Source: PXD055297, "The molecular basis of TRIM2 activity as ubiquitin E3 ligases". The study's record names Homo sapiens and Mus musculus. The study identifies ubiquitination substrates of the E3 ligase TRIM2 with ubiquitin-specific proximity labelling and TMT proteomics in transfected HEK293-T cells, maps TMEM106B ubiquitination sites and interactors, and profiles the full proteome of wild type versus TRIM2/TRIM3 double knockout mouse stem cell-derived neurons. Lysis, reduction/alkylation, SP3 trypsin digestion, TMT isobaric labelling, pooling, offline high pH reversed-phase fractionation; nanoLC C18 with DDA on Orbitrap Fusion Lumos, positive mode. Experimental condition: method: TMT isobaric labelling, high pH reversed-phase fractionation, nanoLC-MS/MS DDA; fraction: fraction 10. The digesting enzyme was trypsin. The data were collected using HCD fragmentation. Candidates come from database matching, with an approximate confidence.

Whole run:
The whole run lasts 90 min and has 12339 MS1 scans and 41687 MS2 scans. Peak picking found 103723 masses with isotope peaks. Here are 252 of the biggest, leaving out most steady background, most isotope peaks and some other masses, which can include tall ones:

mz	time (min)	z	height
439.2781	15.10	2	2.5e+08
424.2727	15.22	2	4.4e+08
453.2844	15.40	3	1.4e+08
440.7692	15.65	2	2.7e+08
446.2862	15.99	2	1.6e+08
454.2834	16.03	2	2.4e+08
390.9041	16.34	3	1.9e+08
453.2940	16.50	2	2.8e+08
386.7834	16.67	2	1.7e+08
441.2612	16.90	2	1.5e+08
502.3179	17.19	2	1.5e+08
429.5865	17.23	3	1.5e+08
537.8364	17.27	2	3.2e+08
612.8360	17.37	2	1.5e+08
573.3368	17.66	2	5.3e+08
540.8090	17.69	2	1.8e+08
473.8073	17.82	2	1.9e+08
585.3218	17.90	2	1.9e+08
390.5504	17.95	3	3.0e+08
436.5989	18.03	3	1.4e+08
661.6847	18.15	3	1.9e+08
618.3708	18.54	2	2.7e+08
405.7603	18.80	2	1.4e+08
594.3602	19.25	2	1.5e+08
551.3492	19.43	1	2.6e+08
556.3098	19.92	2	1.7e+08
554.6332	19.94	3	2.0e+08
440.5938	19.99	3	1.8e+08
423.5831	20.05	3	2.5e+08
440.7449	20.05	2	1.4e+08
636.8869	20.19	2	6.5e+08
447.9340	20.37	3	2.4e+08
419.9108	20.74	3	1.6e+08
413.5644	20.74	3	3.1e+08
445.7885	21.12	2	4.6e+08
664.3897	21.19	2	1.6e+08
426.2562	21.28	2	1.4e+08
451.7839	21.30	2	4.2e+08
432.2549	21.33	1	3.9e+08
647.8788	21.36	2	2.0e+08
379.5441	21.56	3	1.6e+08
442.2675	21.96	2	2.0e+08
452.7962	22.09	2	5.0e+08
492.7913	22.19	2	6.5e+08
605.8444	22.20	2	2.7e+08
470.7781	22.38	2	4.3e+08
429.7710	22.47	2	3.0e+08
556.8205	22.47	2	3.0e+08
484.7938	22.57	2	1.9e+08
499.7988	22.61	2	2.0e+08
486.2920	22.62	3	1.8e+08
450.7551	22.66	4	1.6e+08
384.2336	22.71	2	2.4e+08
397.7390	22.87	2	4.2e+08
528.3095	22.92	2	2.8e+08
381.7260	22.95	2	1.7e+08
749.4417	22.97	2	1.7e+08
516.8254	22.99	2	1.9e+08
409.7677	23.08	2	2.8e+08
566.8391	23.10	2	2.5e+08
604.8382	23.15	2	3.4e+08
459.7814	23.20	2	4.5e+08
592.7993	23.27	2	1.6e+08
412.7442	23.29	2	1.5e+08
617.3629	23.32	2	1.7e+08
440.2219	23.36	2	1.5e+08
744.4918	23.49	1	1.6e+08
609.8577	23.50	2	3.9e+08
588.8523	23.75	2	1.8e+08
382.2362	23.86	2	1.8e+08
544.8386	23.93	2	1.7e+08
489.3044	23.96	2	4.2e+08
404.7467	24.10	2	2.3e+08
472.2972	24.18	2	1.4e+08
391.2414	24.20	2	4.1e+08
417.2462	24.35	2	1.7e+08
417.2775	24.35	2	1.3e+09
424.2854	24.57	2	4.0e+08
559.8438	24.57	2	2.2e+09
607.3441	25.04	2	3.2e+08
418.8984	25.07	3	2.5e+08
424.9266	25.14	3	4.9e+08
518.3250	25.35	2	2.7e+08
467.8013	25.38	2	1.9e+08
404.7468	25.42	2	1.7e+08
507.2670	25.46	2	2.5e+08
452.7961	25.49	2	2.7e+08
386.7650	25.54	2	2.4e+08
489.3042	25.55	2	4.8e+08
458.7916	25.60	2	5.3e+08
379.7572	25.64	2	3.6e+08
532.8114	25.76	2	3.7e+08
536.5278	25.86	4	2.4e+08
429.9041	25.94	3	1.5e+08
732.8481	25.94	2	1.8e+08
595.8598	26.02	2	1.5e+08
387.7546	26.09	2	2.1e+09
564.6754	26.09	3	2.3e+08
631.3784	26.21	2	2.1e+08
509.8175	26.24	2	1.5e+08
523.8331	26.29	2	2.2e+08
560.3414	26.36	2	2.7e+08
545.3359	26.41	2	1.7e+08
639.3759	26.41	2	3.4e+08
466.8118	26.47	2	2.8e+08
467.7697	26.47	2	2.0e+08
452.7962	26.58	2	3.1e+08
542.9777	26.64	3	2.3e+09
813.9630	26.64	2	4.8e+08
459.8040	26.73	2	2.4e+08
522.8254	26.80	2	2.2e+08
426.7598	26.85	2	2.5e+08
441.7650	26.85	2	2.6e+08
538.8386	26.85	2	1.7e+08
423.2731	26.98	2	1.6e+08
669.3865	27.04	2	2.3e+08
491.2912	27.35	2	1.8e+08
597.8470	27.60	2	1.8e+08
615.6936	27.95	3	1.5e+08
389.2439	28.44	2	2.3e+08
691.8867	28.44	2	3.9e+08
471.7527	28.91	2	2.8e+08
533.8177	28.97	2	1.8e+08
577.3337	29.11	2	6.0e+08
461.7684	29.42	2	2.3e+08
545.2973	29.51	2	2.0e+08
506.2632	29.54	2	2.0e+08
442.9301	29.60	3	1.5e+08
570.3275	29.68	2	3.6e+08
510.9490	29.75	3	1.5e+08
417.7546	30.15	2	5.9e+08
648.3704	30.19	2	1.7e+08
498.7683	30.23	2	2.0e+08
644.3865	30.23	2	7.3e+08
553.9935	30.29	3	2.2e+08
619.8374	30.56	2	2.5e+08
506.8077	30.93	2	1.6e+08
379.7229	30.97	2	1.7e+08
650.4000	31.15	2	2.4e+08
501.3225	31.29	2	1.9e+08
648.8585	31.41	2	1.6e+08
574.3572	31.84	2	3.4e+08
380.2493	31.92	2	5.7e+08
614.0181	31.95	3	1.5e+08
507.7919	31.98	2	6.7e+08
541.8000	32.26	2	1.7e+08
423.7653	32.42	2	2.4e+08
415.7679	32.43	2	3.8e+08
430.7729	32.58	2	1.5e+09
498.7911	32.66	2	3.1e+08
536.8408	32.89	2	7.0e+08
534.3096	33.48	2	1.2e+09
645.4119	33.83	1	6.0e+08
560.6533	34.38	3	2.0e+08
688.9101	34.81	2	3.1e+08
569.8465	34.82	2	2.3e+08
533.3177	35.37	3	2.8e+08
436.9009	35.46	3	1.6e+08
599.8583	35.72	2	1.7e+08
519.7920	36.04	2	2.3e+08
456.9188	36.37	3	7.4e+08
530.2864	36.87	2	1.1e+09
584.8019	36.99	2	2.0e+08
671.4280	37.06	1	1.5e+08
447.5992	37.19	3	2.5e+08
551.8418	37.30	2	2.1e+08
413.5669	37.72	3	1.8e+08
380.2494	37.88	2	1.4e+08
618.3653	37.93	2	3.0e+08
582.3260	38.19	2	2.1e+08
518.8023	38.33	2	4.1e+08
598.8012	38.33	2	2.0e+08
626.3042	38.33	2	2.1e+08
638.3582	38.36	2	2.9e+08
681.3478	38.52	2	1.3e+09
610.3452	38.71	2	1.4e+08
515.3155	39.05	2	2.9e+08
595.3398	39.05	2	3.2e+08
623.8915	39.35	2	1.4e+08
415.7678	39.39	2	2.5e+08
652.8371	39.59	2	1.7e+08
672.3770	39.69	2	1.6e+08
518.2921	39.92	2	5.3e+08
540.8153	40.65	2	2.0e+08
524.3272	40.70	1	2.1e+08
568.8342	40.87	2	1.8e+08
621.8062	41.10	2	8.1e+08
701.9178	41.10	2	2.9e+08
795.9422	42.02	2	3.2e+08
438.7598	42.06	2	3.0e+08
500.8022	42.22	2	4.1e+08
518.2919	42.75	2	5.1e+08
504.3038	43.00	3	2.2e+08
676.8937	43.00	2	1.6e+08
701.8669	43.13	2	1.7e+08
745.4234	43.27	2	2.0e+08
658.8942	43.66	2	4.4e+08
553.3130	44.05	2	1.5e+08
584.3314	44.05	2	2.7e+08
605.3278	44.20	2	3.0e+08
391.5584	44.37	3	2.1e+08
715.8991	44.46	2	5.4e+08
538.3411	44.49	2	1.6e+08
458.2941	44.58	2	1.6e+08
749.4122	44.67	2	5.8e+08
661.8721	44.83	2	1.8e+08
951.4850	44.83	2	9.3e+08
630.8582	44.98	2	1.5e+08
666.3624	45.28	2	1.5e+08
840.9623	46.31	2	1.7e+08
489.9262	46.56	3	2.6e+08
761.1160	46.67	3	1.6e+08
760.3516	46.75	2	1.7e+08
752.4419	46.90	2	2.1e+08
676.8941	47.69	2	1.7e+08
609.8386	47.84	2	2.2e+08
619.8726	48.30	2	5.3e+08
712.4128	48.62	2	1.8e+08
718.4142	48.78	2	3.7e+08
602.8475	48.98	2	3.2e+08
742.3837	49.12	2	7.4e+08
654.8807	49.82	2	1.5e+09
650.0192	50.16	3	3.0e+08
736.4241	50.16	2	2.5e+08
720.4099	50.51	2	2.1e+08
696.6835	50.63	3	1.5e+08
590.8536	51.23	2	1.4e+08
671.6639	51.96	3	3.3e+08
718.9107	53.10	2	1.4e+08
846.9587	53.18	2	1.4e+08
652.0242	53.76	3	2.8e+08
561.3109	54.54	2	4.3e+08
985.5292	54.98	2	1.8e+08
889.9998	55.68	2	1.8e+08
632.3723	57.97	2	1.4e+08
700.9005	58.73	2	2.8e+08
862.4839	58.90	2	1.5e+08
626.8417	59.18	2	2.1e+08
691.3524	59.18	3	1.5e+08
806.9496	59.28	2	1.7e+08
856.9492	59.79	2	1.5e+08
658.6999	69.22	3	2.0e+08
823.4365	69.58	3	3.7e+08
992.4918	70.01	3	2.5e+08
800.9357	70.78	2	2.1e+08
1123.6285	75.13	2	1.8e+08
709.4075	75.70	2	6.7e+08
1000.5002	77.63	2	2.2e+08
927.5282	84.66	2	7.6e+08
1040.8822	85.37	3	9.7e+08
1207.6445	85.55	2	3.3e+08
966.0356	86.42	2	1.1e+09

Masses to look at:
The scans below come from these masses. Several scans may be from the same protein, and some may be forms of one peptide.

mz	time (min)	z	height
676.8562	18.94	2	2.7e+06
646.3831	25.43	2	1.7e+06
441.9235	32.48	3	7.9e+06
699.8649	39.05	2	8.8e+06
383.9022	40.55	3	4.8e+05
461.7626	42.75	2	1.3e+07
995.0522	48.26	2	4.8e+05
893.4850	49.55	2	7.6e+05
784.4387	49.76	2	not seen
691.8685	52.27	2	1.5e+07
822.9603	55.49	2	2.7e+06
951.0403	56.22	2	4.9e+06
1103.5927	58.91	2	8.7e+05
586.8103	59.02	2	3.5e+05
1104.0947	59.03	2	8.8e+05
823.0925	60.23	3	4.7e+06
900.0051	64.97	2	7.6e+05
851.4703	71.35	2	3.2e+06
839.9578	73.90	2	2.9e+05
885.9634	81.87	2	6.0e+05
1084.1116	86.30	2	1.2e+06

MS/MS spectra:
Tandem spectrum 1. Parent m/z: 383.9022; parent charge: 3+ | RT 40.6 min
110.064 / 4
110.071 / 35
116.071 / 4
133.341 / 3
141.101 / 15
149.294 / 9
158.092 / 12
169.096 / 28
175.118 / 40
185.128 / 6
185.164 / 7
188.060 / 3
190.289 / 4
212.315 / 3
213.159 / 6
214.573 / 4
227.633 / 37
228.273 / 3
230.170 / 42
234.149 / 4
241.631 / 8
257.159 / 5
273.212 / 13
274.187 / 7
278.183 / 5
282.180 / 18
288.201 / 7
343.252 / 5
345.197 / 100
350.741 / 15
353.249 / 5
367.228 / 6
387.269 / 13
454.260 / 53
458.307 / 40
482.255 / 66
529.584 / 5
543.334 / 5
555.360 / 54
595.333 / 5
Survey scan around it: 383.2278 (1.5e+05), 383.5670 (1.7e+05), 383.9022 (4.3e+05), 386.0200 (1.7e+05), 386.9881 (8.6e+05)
Leading candidate: [TMT6plex]-DHIPALVR (confidence 99%)
Identified fragments: 110.07 imm H; 141.10 int. PA-CO; 158.09 y1-NH3; 169.10 int. PA; 175.12 y1; 185.13 int. AL; 185.16 int. LV-CO; 213.16 int. LV; 230.17 cleaved tag; 241.63 b2++; 257.16 y2-NH3; 274.19 y2; 278.18 y5++; 282.18 int. IPA; 345.20 b1; 387.27 y3; 454.26 a2; 458.31 y4; 482.26 b2; 555.36 y5; 595.33 b3

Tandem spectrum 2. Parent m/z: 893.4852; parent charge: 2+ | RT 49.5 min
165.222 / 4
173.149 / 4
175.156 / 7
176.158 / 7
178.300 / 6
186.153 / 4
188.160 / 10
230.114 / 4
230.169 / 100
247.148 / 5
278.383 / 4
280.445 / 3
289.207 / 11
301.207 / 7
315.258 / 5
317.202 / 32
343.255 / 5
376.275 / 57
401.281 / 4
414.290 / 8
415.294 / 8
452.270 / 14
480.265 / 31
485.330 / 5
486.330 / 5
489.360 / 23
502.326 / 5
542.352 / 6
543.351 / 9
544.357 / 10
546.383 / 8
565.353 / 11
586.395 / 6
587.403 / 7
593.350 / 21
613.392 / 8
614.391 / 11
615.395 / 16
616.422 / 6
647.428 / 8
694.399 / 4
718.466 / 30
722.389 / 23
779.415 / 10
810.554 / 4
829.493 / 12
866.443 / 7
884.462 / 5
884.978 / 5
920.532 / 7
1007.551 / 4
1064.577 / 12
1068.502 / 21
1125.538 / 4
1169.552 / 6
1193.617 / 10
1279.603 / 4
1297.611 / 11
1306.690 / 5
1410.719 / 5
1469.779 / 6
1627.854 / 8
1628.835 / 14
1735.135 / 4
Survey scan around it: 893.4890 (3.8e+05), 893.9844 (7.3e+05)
Leading candidate: [TMT6plex]-SYLEGSSDTQLK[TMT6plex] (confidence 99%)
Identified fragments: 230.11 int. TQ; 230.17 cleaved tag; 289.21 a1; 317.20 b1; 376.28 y1; 452.27 a2; 480.27 b2; 489.36 y2; 565.35 a3; 593.35 b3; 694.40 a4; 718.47 y4; 722.39 b4; 779.42 b5; 866.44 b6; 884.98 p-NH3++; 920.53 y6; 1007.55 y7; 1064.58 y8; 1068.50 b8; 1169.55 b9; 1193.62 y9; 1279.60 b10-H2O; 1297.61 b10; 1306.69 y10; 1469.78 y11

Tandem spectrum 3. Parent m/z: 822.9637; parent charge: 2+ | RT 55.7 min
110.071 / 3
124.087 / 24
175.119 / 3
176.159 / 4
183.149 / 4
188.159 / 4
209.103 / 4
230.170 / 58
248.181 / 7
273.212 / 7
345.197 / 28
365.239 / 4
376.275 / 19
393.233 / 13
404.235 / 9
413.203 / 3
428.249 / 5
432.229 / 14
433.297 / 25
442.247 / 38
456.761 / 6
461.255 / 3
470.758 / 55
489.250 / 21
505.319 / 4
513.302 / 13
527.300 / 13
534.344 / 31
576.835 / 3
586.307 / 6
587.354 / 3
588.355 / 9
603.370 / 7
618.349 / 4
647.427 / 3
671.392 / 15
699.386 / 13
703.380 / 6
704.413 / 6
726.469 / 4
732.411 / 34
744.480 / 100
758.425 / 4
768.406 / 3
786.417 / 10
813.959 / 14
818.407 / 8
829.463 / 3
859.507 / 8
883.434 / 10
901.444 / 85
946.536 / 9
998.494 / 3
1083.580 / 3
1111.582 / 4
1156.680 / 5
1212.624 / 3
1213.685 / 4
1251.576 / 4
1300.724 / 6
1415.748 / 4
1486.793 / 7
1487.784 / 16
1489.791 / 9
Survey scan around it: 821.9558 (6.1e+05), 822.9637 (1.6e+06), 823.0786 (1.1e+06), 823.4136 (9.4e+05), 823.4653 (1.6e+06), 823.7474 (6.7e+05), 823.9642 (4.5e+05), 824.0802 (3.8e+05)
Leading candidate: [TMT6plex]-DSGPLSDPITGK[TMT6plex] (confidence 99%)
Identified fragments: 230.17 cleaved tag; 345.20 b1; 376.28 y1; 404.24 a2; 413.20 int. PLSD; 432.23 b2; 433.30 y2; 461.26 a3; 489.25 b3; 534.34 y3; 586.31 b4; 647.43 y4; 671.39 a5; 699.39 b5; 726.47 y5-H2O; 744.48 y5; 758.43 a6; 768.41 b6-H2O; 786.42 b6; 813.96 p-H2O++; 859.51 y6; 883.43 b7-H2O; 901.44 b7; 946.54 y7; 998.49 b8; 1083.58 a9; 1111.58 b9; 1156.68 y9; 1212.62 b10; 1300.72 y11

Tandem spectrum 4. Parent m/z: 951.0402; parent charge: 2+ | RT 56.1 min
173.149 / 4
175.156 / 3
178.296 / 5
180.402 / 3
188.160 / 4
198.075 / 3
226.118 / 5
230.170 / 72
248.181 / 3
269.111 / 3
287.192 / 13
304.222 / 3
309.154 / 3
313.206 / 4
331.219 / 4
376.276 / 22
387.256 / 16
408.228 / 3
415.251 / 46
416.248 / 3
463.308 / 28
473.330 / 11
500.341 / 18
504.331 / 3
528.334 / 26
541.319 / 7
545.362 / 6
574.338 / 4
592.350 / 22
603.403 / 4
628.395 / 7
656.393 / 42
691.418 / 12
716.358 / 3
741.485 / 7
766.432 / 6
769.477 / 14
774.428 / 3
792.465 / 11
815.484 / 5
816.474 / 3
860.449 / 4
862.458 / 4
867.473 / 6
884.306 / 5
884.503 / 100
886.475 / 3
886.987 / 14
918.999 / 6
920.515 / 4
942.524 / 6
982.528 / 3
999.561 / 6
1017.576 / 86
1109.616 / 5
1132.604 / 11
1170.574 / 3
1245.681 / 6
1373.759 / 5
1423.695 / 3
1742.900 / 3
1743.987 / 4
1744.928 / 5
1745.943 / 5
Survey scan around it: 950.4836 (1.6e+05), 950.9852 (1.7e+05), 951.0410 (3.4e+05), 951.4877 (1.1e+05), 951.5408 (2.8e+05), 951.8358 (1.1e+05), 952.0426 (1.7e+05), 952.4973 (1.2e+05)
Leading candidate: [TMT6plex]-GQIQLDPQTVESK[TMT6plex] (confidence 99%)
Identified fragments: 226.12 int. PQ; 230.17 cleaved tag; 287.19 b1; 376.28 y1; 387.26 a2; 415.25 b2; 463.31 y2; 500.34 a3; 528.33 b3; 574.34 y3-H2O; 592.35 y3; 628.40 a4; 656.39 b4; 691.42 y4; 741.49 a5; 769.48 b5; 792.47 y5; 867.47 b6-NH3; 884.50 b6; 942.52 p-NH3++; 999.56 y7-H2O; 1017.58 y7; 1109.62 b8; 1132.60 y8; 1245.68 y9; 1373.76 y10

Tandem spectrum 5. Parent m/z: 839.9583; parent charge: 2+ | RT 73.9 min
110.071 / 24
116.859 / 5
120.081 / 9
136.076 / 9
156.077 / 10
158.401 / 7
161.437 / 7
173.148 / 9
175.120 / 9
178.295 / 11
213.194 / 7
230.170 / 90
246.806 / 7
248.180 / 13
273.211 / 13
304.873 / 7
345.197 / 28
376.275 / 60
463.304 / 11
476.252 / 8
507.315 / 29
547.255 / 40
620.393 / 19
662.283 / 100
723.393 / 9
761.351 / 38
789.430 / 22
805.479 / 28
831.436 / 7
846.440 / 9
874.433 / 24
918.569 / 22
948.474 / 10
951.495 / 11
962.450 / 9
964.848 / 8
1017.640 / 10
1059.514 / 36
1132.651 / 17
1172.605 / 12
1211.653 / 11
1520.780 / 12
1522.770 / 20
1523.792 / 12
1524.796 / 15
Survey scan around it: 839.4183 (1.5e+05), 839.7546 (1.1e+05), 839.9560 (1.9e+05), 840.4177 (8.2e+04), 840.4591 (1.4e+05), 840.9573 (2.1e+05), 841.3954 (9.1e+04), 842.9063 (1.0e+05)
Leading candidate: [TMT6plex]-DSDDVLGQIMK[TMT6plex] (confidence 99%)
Identified fragments: 230.17 cleaved tag; 345.20 b1; 376.28 y1; 507.32 y2; 547.26 b3; 662.28 b4; 761.35 b5; 805.48 y5; 831.44 p-NH3++; 846.44 a6; 874.43 b6; 918.57 y6; 1017.64 y7; 1059.51 b8; 1132.65 y8; 1172.61 b9

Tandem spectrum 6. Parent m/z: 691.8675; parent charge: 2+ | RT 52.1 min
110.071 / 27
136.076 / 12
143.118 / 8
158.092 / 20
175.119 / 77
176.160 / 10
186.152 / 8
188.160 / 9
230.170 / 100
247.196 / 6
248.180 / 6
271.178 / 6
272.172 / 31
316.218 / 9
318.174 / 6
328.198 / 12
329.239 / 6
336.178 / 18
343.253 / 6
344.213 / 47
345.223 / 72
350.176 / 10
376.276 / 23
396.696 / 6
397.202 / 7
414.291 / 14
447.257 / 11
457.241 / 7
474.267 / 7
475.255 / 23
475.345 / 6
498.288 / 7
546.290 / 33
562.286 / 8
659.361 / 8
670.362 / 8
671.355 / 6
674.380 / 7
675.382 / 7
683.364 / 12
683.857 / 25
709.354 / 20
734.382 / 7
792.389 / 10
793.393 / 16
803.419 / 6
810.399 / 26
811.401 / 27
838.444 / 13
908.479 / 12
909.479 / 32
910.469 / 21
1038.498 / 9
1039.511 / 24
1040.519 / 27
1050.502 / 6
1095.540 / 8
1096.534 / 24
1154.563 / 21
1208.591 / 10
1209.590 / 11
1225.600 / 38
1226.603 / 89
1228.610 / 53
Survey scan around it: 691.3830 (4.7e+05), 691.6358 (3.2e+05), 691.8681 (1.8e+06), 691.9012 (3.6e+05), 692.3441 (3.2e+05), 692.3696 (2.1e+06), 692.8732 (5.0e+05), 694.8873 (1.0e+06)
Leading candidate: [TMT6plex]-NMAYTVEGIR (confidence 99%)
Identified fragments: 136.08 imm Y; 158.09 y1-NH3; 175.12 y1; 230.17 cleaved tag; 271.18 y2-NH3; 316.22 a1; 328.20 y3-NH3; 344.21 b1; 345.22 y3; 447.26 a2; 457.24 b2-H2O; 474.27 y4; 475.26 b2; 546.29 b3; 674.38 y6; 683.36 p-NH3++; 709.35 b4; 792.39 b5-H2O; 810.40 b5; 811.40 b5 13C; 908.48 y8; 909.48 b6; 1038.50 b7; 1039.51 y9; 1040.52 y9 13C; 1095.54 b8

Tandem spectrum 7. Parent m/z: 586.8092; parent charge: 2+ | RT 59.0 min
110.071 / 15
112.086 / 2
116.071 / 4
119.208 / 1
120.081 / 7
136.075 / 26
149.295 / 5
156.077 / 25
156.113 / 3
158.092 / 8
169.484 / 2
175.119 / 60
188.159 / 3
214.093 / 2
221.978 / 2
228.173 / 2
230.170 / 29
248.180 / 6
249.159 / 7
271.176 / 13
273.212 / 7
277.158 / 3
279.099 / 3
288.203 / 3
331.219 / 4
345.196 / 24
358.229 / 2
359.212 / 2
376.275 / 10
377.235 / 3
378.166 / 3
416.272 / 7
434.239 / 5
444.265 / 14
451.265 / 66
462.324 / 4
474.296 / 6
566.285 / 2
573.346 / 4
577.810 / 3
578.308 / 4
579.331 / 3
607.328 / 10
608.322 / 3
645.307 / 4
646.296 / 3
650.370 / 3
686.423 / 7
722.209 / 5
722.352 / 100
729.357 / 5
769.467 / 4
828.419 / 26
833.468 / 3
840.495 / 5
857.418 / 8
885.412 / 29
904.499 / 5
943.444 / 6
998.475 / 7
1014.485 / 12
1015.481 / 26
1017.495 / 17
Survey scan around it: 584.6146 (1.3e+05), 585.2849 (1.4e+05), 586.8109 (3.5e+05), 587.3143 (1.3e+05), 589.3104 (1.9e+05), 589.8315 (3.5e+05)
Leading candidate: [TMT6plex]-DVYDYLR (confidence 99%)
Identified fragments: 112.09 imm R-NH3; 136.08 imm Y; 158.09 y1-NH3; 175.12 y1; 230.17 cleaved tag; 271.18 y2-NH3; 279.10 int. YD; 288.20 y2; 345.20 b1; 378.17 int. VYD; 416.27 a2; 434.24 y3-NH3; 444.27 b2; 451.27 y3; 566.29 y4; 577.81 p-H2O++; 578.31 p-H2O++ 13C; 579.33 a3; 607.33 b3; 722.35 b4; 729.36 y5; 828.42 y6; 857.42 a5; 885.41 b5

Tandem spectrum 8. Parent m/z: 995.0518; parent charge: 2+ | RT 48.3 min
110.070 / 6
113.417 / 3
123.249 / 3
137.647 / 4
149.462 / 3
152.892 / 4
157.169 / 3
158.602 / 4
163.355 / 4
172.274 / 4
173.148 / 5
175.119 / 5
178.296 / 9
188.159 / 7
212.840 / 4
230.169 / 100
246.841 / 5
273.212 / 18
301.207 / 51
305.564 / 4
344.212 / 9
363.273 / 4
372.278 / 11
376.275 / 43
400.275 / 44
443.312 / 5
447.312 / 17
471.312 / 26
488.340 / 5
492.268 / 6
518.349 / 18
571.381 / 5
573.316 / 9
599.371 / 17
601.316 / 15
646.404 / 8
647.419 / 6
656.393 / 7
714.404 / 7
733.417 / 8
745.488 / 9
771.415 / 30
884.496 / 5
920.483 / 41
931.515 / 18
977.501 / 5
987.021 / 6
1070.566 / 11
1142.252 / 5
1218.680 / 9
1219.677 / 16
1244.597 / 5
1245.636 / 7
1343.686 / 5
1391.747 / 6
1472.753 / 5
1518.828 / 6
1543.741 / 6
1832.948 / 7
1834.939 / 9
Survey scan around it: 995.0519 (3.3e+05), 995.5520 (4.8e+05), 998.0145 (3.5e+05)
Leading candidate: [TMT6plex]-AVAQGN[Deamidated]LSSADVQAAK[TMT6plex] (confidence 99%)
Identified fragments: 230.17 cleaved tag; 273.21 a1; 301.21 b1; 372.28 a2; 376.28 y1; 400.28 b2; 443.31 a3; 447.31 y2; 471.31 b3; 518.35 y3; 599.37 b4; 646.40 y4; 656.39 b5; 771.42 b6; 884.50 b7; 1218.68 y10; 1343.69 b12

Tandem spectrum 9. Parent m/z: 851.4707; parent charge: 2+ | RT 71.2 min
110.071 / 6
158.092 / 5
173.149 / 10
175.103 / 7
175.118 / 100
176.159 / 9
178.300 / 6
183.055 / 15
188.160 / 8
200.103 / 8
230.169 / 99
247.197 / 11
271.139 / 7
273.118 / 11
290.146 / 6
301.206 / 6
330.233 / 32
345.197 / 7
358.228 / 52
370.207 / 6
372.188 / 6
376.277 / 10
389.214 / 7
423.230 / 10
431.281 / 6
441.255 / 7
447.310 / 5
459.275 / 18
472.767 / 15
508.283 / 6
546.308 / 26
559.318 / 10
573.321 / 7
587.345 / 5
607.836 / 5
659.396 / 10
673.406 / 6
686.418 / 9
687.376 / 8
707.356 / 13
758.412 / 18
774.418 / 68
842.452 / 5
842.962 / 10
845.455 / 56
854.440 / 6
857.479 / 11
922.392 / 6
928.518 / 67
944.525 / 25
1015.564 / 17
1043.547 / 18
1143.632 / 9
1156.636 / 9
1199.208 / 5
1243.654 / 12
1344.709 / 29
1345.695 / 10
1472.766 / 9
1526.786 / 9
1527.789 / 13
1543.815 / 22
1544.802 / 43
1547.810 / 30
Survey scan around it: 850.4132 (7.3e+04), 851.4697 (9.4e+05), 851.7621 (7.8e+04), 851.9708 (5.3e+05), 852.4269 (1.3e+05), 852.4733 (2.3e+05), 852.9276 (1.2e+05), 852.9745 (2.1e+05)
Leading candidate: [TMT6plex]-QTSLDAVAQAVVDR (confidence 99%)
Identified fragments: 158.09 y1-NH3; 175.12 y1; 200.10 int. AQ; 230.17 cleaved tag; 271.14 int. AQA; 273.12 y2-NH3; 290.15 y2; 330.23 a1; 358.23 b1; 370.21 int. AVAQ; 372.19 y3-NH3; 389.21 y3; 431.28 a2; 459.28 b2; 546.31 b3; 559.32 y5; 659.40 b4; 687.38 y6; 758.41 y7; 774.42 b5; 842.96 p-NH3++; 845.46 b6; 857.48 y8; 928.52 y9; 944.53 b7; 1015.56 b8; 1043.55 y10; 1156.64 y11; 1243.65 y12; 1344.71 y13

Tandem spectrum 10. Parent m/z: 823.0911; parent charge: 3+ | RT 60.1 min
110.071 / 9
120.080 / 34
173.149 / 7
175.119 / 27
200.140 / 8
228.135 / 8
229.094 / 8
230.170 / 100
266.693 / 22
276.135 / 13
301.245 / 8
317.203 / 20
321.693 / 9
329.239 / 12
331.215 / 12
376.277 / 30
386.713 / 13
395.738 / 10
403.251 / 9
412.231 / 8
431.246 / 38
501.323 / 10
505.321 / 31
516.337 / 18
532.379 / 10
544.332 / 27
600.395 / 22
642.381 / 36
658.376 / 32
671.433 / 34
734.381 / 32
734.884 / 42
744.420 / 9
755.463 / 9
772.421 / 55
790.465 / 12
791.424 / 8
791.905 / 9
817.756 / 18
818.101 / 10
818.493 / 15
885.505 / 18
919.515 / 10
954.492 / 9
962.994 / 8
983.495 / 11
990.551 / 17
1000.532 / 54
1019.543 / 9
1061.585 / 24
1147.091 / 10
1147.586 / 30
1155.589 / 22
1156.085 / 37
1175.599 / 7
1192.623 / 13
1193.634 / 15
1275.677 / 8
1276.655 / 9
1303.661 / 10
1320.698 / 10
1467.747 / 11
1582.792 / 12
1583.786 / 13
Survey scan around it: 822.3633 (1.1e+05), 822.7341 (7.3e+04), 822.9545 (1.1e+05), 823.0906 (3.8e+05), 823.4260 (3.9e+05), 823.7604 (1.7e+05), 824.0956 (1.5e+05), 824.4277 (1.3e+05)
Leading candidate: [TMT6plex]-SNLNNIDFQMAAEEEK[TMT6plex]R (confidence 99%)
Identified fragments: 120.08 imm F; 175.12 y1; 200.14 int. NL-CO; 228.14 int. NL; 229.09 int. NN; 230.17 cleaved tag; 266.69 y2++; 276.14 int. FQ; 317.20 b1; 331.22 y3++; 395.74 y4++; 403.25 a2; 431.25 b2; 516.34 a3; 532.38 y2; 544.33 b3; 658.38 b4; 734.38 y10++; 734.88 y10++ 13C; 744.42 a5; 772.42 b5; 790.47 y4; 791.91 y11++; 885.51 b6; 919.52 y5; 983.50 b7-NH3; 990.55 y6; 1000.53 b7; 1061.59 y7; 1147.09 b16++; 1147.59 b8; 1175.60 y8-NH3; 1192.62 y8; 1193.63 y8 13C; 1275.68 b9; 1303.66 y9-NH3; 1320.70 y9; 1467.75 y10; 1582.79 y11; 1583.79 y11 13C

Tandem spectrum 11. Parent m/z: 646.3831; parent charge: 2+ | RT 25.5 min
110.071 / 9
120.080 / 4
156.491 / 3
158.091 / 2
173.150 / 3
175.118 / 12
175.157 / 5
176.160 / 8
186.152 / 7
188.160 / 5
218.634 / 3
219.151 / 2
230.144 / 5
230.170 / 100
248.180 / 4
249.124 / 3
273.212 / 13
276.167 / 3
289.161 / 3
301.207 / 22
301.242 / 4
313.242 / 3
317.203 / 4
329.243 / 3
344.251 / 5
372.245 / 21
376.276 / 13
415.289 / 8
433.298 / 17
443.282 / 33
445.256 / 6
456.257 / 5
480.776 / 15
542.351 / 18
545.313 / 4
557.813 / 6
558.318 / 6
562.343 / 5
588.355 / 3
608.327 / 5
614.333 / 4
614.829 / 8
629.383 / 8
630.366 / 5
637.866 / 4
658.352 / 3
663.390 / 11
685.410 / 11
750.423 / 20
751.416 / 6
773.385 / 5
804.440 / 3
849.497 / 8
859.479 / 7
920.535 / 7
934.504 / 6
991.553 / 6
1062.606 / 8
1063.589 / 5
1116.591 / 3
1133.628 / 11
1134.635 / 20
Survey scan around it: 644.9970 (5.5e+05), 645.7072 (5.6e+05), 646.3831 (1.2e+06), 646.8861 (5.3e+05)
Leading candidate: [TMT6plex]-AAAVSTEGK[TMT6plex] (confidence 99%)
Identified fragments: 230.17 cleaved tag; 273.21 a1; 301.21 b1; 344.25 a2; 372.25 b2; 376.28 y1; 415.29 a3; 433.30 y2; 443.28 b3; 542.35 b4; 545.31 y3-NH3; 562.34 y3; 629.38 b5; 637.87 p-NH3++; 663.39 y4; 750.42 y5; 849.50 y6; 859.48 b7; 920.54 y7; 991.55 y8

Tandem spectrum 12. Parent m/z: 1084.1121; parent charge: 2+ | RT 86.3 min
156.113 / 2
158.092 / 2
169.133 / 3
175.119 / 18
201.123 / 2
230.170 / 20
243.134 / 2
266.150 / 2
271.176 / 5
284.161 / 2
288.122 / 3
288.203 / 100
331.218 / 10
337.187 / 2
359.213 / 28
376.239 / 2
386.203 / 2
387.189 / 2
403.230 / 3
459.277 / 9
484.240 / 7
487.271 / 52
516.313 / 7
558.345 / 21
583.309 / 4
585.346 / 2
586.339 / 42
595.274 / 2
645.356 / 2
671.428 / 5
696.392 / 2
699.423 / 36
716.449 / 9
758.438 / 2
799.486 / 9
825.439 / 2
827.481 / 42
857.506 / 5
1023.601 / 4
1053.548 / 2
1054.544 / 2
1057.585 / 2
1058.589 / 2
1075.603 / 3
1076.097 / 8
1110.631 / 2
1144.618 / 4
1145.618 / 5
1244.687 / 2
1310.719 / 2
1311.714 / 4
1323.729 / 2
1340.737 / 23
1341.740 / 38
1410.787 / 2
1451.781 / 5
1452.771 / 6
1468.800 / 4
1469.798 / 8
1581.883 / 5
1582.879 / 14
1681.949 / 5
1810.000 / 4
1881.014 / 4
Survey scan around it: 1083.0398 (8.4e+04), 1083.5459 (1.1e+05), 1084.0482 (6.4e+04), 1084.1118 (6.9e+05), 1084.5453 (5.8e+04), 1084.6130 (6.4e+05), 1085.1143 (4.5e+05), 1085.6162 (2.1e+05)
Leading candidate: [TMT6plex]-EQVLQPVSAEVLELDIR (confidence 99%)
Identified fragments: 158.09 y1-NH3; 175.12 y1; 230.17 cleaved tag; 243.13 int. LE; 266.15 int. PVS-H2O; 271.18 y2-NH3; 284.16 int. PVS; 288.20 y2; 331.22 a1; 359.21 b1; 386.20 y3-NH3; 387.19 int. VSAE; 403.23 y3; 459.28 a2; 484.24 int. PVSAE; 487.27 b2; 516.31 y4; 558.35 a3; 583.31 int. PVSAEV; 586.34 b3; 645.36 y5; 671.43 a4; 699.42 b4; 758.44 y6; 799.49 a5; 827.48 b5; 857.51 y7; 1023.60 b7; 1057.59 y9; 1058.59 y9 13C; 1075.60 p-NH3++; 1076.10 p-NH3++ 13C; 1110.63 b8; 1144.62 y10; 1145.62 y10 13C; 1310.72 b10; 1340.74 y12; 1451.78 y13-NH3; 1468.80 y13; 1581.88 y14

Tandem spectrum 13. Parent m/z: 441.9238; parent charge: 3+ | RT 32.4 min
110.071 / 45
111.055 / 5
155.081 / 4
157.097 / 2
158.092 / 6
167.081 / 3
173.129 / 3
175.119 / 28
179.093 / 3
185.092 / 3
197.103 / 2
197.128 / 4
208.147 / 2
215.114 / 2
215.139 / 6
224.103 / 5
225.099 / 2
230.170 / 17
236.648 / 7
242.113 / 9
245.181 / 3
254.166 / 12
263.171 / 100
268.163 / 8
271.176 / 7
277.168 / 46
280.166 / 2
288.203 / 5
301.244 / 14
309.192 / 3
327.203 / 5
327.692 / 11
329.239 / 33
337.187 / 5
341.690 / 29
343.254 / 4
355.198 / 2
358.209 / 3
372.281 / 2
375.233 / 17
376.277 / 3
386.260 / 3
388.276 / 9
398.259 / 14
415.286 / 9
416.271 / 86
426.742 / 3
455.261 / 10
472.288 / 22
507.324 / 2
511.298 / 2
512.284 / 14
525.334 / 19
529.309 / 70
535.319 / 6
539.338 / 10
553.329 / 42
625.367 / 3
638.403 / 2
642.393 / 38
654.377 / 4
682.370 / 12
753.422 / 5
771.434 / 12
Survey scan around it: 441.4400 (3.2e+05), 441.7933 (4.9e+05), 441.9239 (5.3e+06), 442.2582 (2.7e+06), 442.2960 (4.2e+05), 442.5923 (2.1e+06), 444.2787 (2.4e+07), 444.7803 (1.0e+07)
Leading candidate: [TMT6plex]-VSHELGPSLR (confidence 99%)
Identified fragments: 110.07 imm H; 155.08 int. GP; 157.10 int. PS-CO; 158.09 y1-NH3; 167.08 int. PS-H2O; 175.12 y1; 185.09 int. PS; 197.10 int. SH-CO; 224.10 int. GPS-H2O; 225.10 int. SH; 230.17 cleaved tag; 236.65 y4++; 242.11 int. GPS; 268.16 b3-H2O++; 271.18 y2-NH3; 277.17 b3++; 288.20 y2; 301.24 a1; 329.24 b1; 341.69 b4++; 355.20 int. LGPS; 358.21 y3-NH3; 375.23 y3; 388.28 a2; 398.26 b2-H2O; 416.27 b2; 426.74 b6++; 455.26 y4-NH3; 472.29 y4; 511.30 y5-H2O; 512.28 y5-NH3; 525.33 a3; 529.31 y5; 535.32 b3-H2O; 553.33 b3; 625.37 y6-NH3; 642.39 y6; 654.38 a4; 682.37 b4; 753.42 y7-H2O; 771.43 y7

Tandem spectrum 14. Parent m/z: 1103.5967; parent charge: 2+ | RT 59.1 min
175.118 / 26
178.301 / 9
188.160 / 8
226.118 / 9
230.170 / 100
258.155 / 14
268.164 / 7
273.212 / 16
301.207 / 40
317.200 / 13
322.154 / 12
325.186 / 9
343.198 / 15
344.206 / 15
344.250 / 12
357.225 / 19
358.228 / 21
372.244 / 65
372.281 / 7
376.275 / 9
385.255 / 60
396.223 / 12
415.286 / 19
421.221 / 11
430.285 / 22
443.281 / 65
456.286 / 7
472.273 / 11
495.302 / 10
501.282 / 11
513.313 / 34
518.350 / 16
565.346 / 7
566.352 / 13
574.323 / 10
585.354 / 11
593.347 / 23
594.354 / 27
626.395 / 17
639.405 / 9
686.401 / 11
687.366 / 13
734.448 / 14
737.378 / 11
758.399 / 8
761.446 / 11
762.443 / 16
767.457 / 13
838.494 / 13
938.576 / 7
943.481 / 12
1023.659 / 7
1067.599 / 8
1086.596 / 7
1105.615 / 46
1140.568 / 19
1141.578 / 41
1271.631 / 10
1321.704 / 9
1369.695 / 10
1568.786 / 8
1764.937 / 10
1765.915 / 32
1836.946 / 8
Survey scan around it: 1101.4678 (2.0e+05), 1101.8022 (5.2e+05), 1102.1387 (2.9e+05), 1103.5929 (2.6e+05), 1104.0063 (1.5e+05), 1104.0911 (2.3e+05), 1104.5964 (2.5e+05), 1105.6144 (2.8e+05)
Leading candidate: [TMT6plex]-AAAPVQAVEPTPASPWTQR (confidence 99%)
Identified fragments: 175.12 y1; 230.17 cleaved tag; 268.16 int. APV; 273.21 a1; 301.21 b1; 325.19 int. PVQ; 344.25 a2; 372.24 b2; 396.22 int. APVQ; 415.29 a3; 443.28 b3; 639.41 b5; 687.37 y5; 767.46 b6; 838.49 b7; 1140.57 y10

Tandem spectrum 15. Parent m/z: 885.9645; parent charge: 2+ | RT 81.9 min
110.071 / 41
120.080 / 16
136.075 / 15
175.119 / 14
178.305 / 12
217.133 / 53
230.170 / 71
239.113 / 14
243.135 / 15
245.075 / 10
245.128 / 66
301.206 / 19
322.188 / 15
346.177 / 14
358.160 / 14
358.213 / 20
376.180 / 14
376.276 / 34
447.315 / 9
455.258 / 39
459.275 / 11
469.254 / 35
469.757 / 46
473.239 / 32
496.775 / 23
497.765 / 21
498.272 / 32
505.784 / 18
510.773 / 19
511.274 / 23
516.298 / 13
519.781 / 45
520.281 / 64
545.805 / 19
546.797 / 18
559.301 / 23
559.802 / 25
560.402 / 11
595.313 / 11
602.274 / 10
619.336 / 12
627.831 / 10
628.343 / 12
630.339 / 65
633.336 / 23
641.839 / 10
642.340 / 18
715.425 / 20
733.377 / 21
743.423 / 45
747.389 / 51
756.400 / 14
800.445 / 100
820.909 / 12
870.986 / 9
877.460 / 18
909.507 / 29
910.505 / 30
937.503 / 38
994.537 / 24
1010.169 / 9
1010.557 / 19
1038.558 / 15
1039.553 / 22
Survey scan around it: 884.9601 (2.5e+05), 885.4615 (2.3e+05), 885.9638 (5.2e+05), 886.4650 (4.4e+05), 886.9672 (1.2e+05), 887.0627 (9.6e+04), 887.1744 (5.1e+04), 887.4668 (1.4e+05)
Leading candidate: [TMT6plex]-AASGNLGHTPFLDEL (confidence 99%)
Identified fragments: 110.07 imm H; 120.08 imm F; 217.13 int. PF-CO; 230.17 cleaved tag; 239.11 int. HT; 243.14 y2-H2O; 245.08 int. DE; 245.13 int. PF; 301.21 b1; 346.18 int. TPF; 358.16 y3-H2O; 358.21 int. PFL; 459.28 b3; 469.25 b8++; 473.24 int. PFLD; 510.77 b9-H2O++; 511.27 b9-H2O++ 13C; 516.30 b4; 519.78 b9++; 559.30 b10-H2O++; 559.80 b10-H2O++ 13C; 630.34 b5; 641.84 b11++; 715.43 a6; 733.38 y6; 743.42 b6; 747.39 b13-NH3++; 800.45 b7; 877.46 p-NH3++; 909.51 a8; 910.51 a8 13C; 937.50 b8; 1010.56 a9; 1038.56 b9

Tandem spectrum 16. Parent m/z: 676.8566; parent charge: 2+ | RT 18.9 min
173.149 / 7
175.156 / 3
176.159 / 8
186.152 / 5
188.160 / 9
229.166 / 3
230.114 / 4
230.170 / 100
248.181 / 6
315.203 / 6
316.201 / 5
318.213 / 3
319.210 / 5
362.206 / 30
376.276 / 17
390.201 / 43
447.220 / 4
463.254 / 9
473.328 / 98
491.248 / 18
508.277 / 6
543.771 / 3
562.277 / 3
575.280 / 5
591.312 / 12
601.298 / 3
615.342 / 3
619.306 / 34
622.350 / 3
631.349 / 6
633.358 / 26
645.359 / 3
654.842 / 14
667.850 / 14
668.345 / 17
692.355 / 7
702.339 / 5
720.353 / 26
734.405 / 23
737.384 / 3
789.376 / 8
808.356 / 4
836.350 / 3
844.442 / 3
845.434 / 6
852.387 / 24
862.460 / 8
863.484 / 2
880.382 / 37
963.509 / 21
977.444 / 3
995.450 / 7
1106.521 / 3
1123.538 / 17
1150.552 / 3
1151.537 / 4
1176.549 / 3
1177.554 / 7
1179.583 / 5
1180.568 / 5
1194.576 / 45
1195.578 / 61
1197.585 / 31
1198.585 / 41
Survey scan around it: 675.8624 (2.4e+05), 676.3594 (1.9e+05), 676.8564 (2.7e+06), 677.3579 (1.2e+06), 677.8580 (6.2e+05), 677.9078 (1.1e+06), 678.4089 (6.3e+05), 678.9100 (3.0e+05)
Leading candidate: [TMT6plex]-C[Carbamidomethyl]TQTC[Carbamidomethyl]PK[TMT6plex] (confidence 99%)
Identified fragments: 230.11 int. TQ; 230.17 cleaved tag; 362.21 a1; 376.28 y1; 390.20 b1; 463.25 a2; 473.33 y2; 491.25 b2; 591.31 a3; 601.30 b3-H2O; 619.31 b3; 633.36 y3; 667.85 p-H2O++; 668.35 p-NH3++; 692.36 a4; 702.34 b4-H2O; 720.35 b4; 734.41 y4; 845.43 y5-NH3; 852.39 a5; 862.46 y5; 880.38 b5; 963.51 y6; 977.44 b6

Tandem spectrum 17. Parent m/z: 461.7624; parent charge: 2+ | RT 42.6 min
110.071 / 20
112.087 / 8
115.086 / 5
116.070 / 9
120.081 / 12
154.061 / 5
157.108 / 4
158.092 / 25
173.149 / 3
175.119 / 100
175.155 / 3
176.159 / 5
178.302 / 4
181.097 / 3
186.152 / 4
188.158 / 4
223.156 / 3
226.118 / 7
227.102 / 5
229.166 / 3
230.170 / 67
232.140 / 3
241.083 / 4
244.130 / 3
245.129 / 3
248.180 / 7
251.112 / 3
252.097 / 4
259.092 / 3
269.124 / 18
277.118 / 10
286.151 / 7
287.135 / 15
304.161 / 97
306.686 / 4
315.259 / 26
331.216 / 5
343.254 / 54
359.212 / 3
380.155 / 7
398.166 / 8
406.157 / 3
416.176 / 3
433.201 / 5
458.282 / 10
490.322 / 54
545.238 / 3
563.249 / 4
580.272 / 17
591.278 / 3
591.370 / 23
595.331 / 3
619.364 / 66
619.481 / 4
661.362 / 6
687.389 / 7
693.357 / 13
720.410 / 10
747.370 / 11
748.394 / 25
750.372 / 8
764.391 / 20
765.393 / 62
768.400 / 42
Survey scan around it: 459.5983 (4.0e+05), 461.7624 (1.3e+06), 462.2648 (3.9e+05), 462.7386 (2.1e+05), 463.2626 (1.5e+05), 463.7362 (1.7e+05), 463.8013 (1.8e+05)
Leading candidate: no peptide assigned

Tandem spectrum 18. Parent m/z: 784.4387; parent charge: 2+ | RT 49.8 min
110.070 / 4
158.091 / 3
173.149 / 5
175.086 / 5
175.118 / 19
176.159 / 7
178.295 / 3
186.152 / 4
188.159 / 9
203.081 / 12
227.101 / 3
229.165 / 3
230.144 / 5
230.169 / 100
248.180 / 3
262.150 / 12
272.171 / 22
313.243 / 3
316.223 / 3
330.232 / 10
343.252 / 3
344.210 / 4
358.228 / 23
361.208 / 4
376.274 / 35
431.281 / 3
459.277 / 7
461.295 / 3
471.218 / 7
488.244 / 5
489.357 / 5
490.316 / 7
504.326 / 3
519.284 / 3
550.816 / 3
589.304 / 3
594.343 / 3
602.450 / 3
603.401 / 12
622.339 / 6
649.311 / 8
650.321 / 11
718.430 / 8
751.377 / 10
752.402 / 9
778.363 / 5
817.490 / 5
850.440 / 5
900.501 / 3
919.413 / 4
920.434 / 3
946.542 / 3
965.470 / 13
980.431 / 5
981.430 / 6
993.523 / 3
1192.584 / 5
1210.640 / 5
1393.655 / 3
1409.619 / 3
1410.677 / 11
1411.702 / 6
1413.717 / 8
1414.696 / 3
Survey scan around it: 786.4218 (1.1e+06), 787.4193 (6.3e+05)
Leading candidate: [TMT6plex]-QTYEVDLNK[TMT6plex] (confidence 99%)
Identified fragments: 230.17 cleaved tag; 330.23 a1; 358.23 b1; 376.27 y1; 431.28 a2; 459.28 b2; 490.32 y2; 594.34 a3; 603.40 y3; 622.34 b3; 718.43 y4; 751.38 b4; 817.49 y5; 850.44 b5; 946.54 y6; 965.47 b6; 1192.58 b8; 1210.64 y8

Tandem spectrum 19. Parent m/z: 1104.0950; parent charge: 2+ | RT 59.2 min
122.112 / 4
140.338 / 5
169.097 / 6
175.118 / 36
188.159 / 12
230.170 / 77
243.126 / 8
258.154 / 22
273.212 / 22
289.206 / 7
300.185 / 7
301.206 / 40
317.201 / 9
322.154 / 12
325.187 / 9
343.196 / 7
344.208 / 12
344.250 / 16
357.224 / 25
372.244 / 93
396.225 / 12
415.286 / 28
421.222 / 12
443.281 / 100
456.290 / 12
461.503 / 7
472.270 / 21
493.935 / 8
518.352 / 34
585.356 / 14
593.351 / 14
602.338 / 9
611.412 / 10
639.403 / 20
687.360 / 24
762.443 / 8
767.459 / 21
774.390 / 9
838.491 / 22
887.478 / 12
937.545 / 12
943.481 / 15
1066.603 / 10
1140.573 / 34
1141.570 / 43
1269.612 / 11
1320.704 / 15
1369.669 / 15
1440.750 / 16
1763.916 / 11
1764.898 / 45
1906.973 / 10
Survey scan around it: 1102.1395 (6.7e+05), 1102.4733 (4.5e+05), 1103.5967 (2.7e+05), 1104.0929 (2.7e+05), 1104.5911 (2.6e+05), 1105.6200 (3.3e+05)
Leading candidate: [TMT6plex]-AAAPVQAVEPTPASPWTQR via the M+1 peak (confidence 99%)
Identified fragments: 169.10 int. AP; 175.12 y1; 230.17 cleaved tag; 273.21 a1; 301.21 b1; 325.19 int. PVQ; 344.25 a2; 372.24 b2; 396.23 int. APVQ; 415.29 a3; 443.28 b3; 639.40 b5; 687.36 y5; 767.46 b6; 774.39 y6; 838.49 b7; 1066.60 b9; 1140.57 y10; 1141.57 y10 13C; 1269.61 y11; 1763.92 y16

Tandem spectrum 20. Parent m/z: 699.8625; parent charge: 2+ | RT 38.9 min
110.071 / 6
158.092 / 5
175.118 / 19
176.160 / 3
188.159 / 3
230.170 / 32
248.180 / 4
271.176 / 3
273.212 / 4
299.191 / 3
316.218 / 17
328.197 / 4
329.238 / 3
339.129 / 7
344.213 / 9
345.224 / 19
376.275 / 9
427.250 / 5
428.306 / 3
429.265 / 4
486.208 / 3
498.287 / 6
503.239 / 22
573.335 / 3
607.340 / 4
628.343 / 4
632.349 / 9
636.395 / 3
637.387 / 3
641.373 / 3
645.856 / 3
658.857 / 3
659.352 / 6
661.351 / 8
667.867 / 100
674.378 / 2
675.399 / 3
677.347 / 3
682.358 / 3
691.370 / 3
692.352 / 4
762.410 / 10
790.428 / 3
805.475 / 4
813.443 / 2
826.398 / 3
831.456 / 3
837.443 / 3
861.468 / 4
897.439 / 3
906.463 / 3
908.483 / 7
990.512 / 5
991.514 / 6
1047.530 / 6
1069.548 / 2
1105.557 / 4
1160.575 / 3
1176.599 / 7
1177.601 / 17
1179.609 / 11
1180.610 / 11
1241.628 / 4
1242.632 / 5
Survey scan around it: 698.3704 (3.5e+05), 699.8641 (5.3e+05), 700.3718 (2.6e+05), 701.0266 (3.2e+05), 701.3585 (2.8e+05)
Compared with scan 6, the neutral mass is about 15.99 Da heavier. Recurring here: that scan's b1, y1, y3, y6 and y8. Moved by the same mass: that scan's b5 to 826.40.
Leading candidate: [TMT6plex]-NM[Oxidation]AYTVEGIR (confidence 99%)
Identified fragments: 158.09 y1-NH3; 175.12 y1; 230.17 cleaved tag; 271.18 y2-NH3; 316.22 a1; 328.20 y3-NH3; 344.21 b1; 345.22 y3; 427.25 b2-CH4SO; 498.29 b3-CH4SO; 573.34 y5; 661.35 b4-CH4SO; 667.87 p-CH4SO++; 674.38 y6; 826.40 b5; 837.44 y7; 861.47 b6-CH4SO; 908.48 y8; 990.51 b7-CH4SO; 991.51 y9-CH4SO; 1047.53 b8-CH4SO

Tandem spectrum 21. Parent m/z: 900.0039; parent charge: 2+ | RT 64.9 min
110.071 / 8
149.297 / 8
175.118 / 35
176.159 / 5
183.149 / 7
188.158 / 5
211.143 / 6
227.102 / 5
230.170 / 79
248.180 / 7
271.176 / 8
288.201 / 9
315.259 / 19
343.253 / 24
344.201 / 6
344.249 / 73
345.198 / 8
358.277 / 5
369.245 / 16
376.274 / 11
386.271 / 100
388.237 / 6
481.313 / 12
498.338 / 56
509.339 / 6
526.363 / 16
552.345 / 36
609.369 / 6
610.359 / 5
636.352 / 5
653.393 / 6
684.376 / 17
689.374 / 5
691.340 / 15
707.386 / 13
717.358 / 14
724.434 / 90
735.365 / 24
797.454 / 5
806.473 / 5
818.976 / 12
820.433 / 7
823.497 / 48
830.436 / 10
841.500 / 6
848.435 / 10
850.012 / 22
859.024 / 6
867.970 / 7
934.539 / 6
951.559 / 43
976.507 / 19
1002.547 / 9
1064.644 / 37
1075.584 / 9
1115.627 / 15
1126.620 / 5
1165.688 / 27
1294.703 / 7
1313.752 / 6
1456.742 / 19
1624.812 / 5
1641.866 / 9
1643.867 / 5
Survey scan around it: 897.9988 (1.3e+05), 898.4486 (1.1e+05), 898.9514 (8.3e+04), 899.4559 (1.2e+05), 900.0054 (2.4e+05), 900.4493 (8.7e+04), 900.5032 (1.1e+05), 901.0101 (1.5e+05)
Leading candidate: [TMT6plex]-RPC[Trioxidation]TIQVPEPILR (confidence 90%)
Identified fragments: 175.12 y1; 183.15 int. PI-CO; 211.14 int. PI; 227.10 int. PE; 230.17 cleaved tag; 271.18 y2-NH3; 288.20 y2; 358.28 a1; 386.27 b1; 481.31 y4-NH3; 498.34 y4; 609.37 y5-H2O; 610.36 y5-NH3; 717.36 b4-H2O; 724.43 y6; 735.37 b4; 806.47 y7-NH3; 823.50 y7; 830.44 b5-H2O; 934.54 y8-NH3; 951.56 y8; 976.51 b6; 1064.64 y9; 1075.58 b7; 1165.69 y10

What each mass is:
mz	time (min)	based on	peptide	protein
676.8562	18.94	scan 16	[TMT6plex]-C[Carbamidomethyl]TQTC[Carbamidomethyl]PK[TMT6plex]	Sdhb
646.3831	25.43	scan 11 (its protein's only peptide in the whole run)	[TMT6plex]-AAAVSTEGK[TMT6plex]	Tlnrd1 (rests on one peptide)
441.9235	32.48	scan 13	[TMT6plex]-VSHELGPSLR	Dhx30
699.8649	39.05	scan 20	[TMT6plex]-NM[Oxidation]AYTVEGIR	Uqcrc2
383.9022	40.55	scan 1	[TMT6plex]-DHIPALVR	Ppm1d
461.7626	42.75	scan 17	no label	-
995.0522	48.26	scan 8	[TMT6plex]-AVAQGN[Deamidated]LSSADVQAAK[TMT6plex]	Uqcrc2
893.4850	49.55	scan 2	[TMT6plex]-SYLEGSSDTQLK[TMT6plex]	Ddx20
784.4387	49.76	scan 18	[TMT6plex]-QTYEVDLNK[TMT6plex]	Sdhb
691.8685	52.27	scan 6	[TMT6plex]-NMAYTVEGIR	Uqcrc2
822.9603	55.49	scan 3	[TMT6plex]-DSGPLSDPITGK[TMT6plex]	Dhx30
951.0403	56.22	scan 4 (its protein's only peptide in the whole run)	[TMT6plex]-GQIQLDPQTVESK[TMT6plex]	Abr (rests on one peptide)
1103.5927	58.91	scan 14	[TMT6plex]-AAAPVQAVEPTPASPWTQR	Ddx20
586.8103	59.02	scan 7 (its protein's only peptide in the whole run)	[TMT6plex]-DVYDYLR	Ppp4r1 (rests on one peptide)
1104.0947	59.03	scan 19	[TMT6plex]-AAAPVQAVEPTPASPWTQR via the M+1 peak	Ddx20
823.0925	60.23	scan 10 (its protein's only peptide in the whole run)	[TMT6plex]-SNLNNIDFQMAAEEEK[TMT6plex]R	Adsl (rests on one peptide)
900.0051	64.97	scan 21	[TMT6plex]-RPC[Trioxidation]TIQVPEPILR	Dhx30
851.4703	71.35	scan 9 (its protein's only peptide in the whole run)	[TMT6plex]-QTSLDAVAQAVVDR	Tab1 (rests on one peptide)
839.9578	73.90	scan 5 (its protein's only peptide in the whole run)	[TMT6plex]-DSDDVLGQIMK[TMT6plex]	Timeless (rests on one peptide)
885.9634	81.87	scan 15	[TMT6plex]-AASGNLGHTPFLDEL	Uqcrc2
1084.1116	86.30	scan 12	[TMT6plex]-EQVLQPVSAEVLELDIR	Gnl1

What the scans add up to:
- Scans 2, 14 and 19: 2 peptides of Probable ATP-dependent RNA helicase DDX20 (Ddx20, Q9JJY4). These scans cover residues 24-42 and 673-684 of its 825 residues.
- Scans 3, 13 and 21: 3 peptides of ATP-dependent RNA helicase DHX30 (Dhx30, Q99PU8). These scans cover residues 367-379, 412-423 and 526-535 of its 1217 residues.
- Scans 6, 8, 15 and 20: 3 peptides of Cytochrome b-c1 complex subunit 2, mitochondrial (Uqcrc2, Q9DB77). These scans cover residues 118-127, 360-375 and 439-453 of its 453 residues.
- Scans 16 and 18: 2 peptides of Succinate dehydrogenase [ubiquinone] iron-sulfur subunit, mitochondrial (Sdhb, Q9CQA3). These scans cover residues 61-69 and 251-257 of its 282 residues.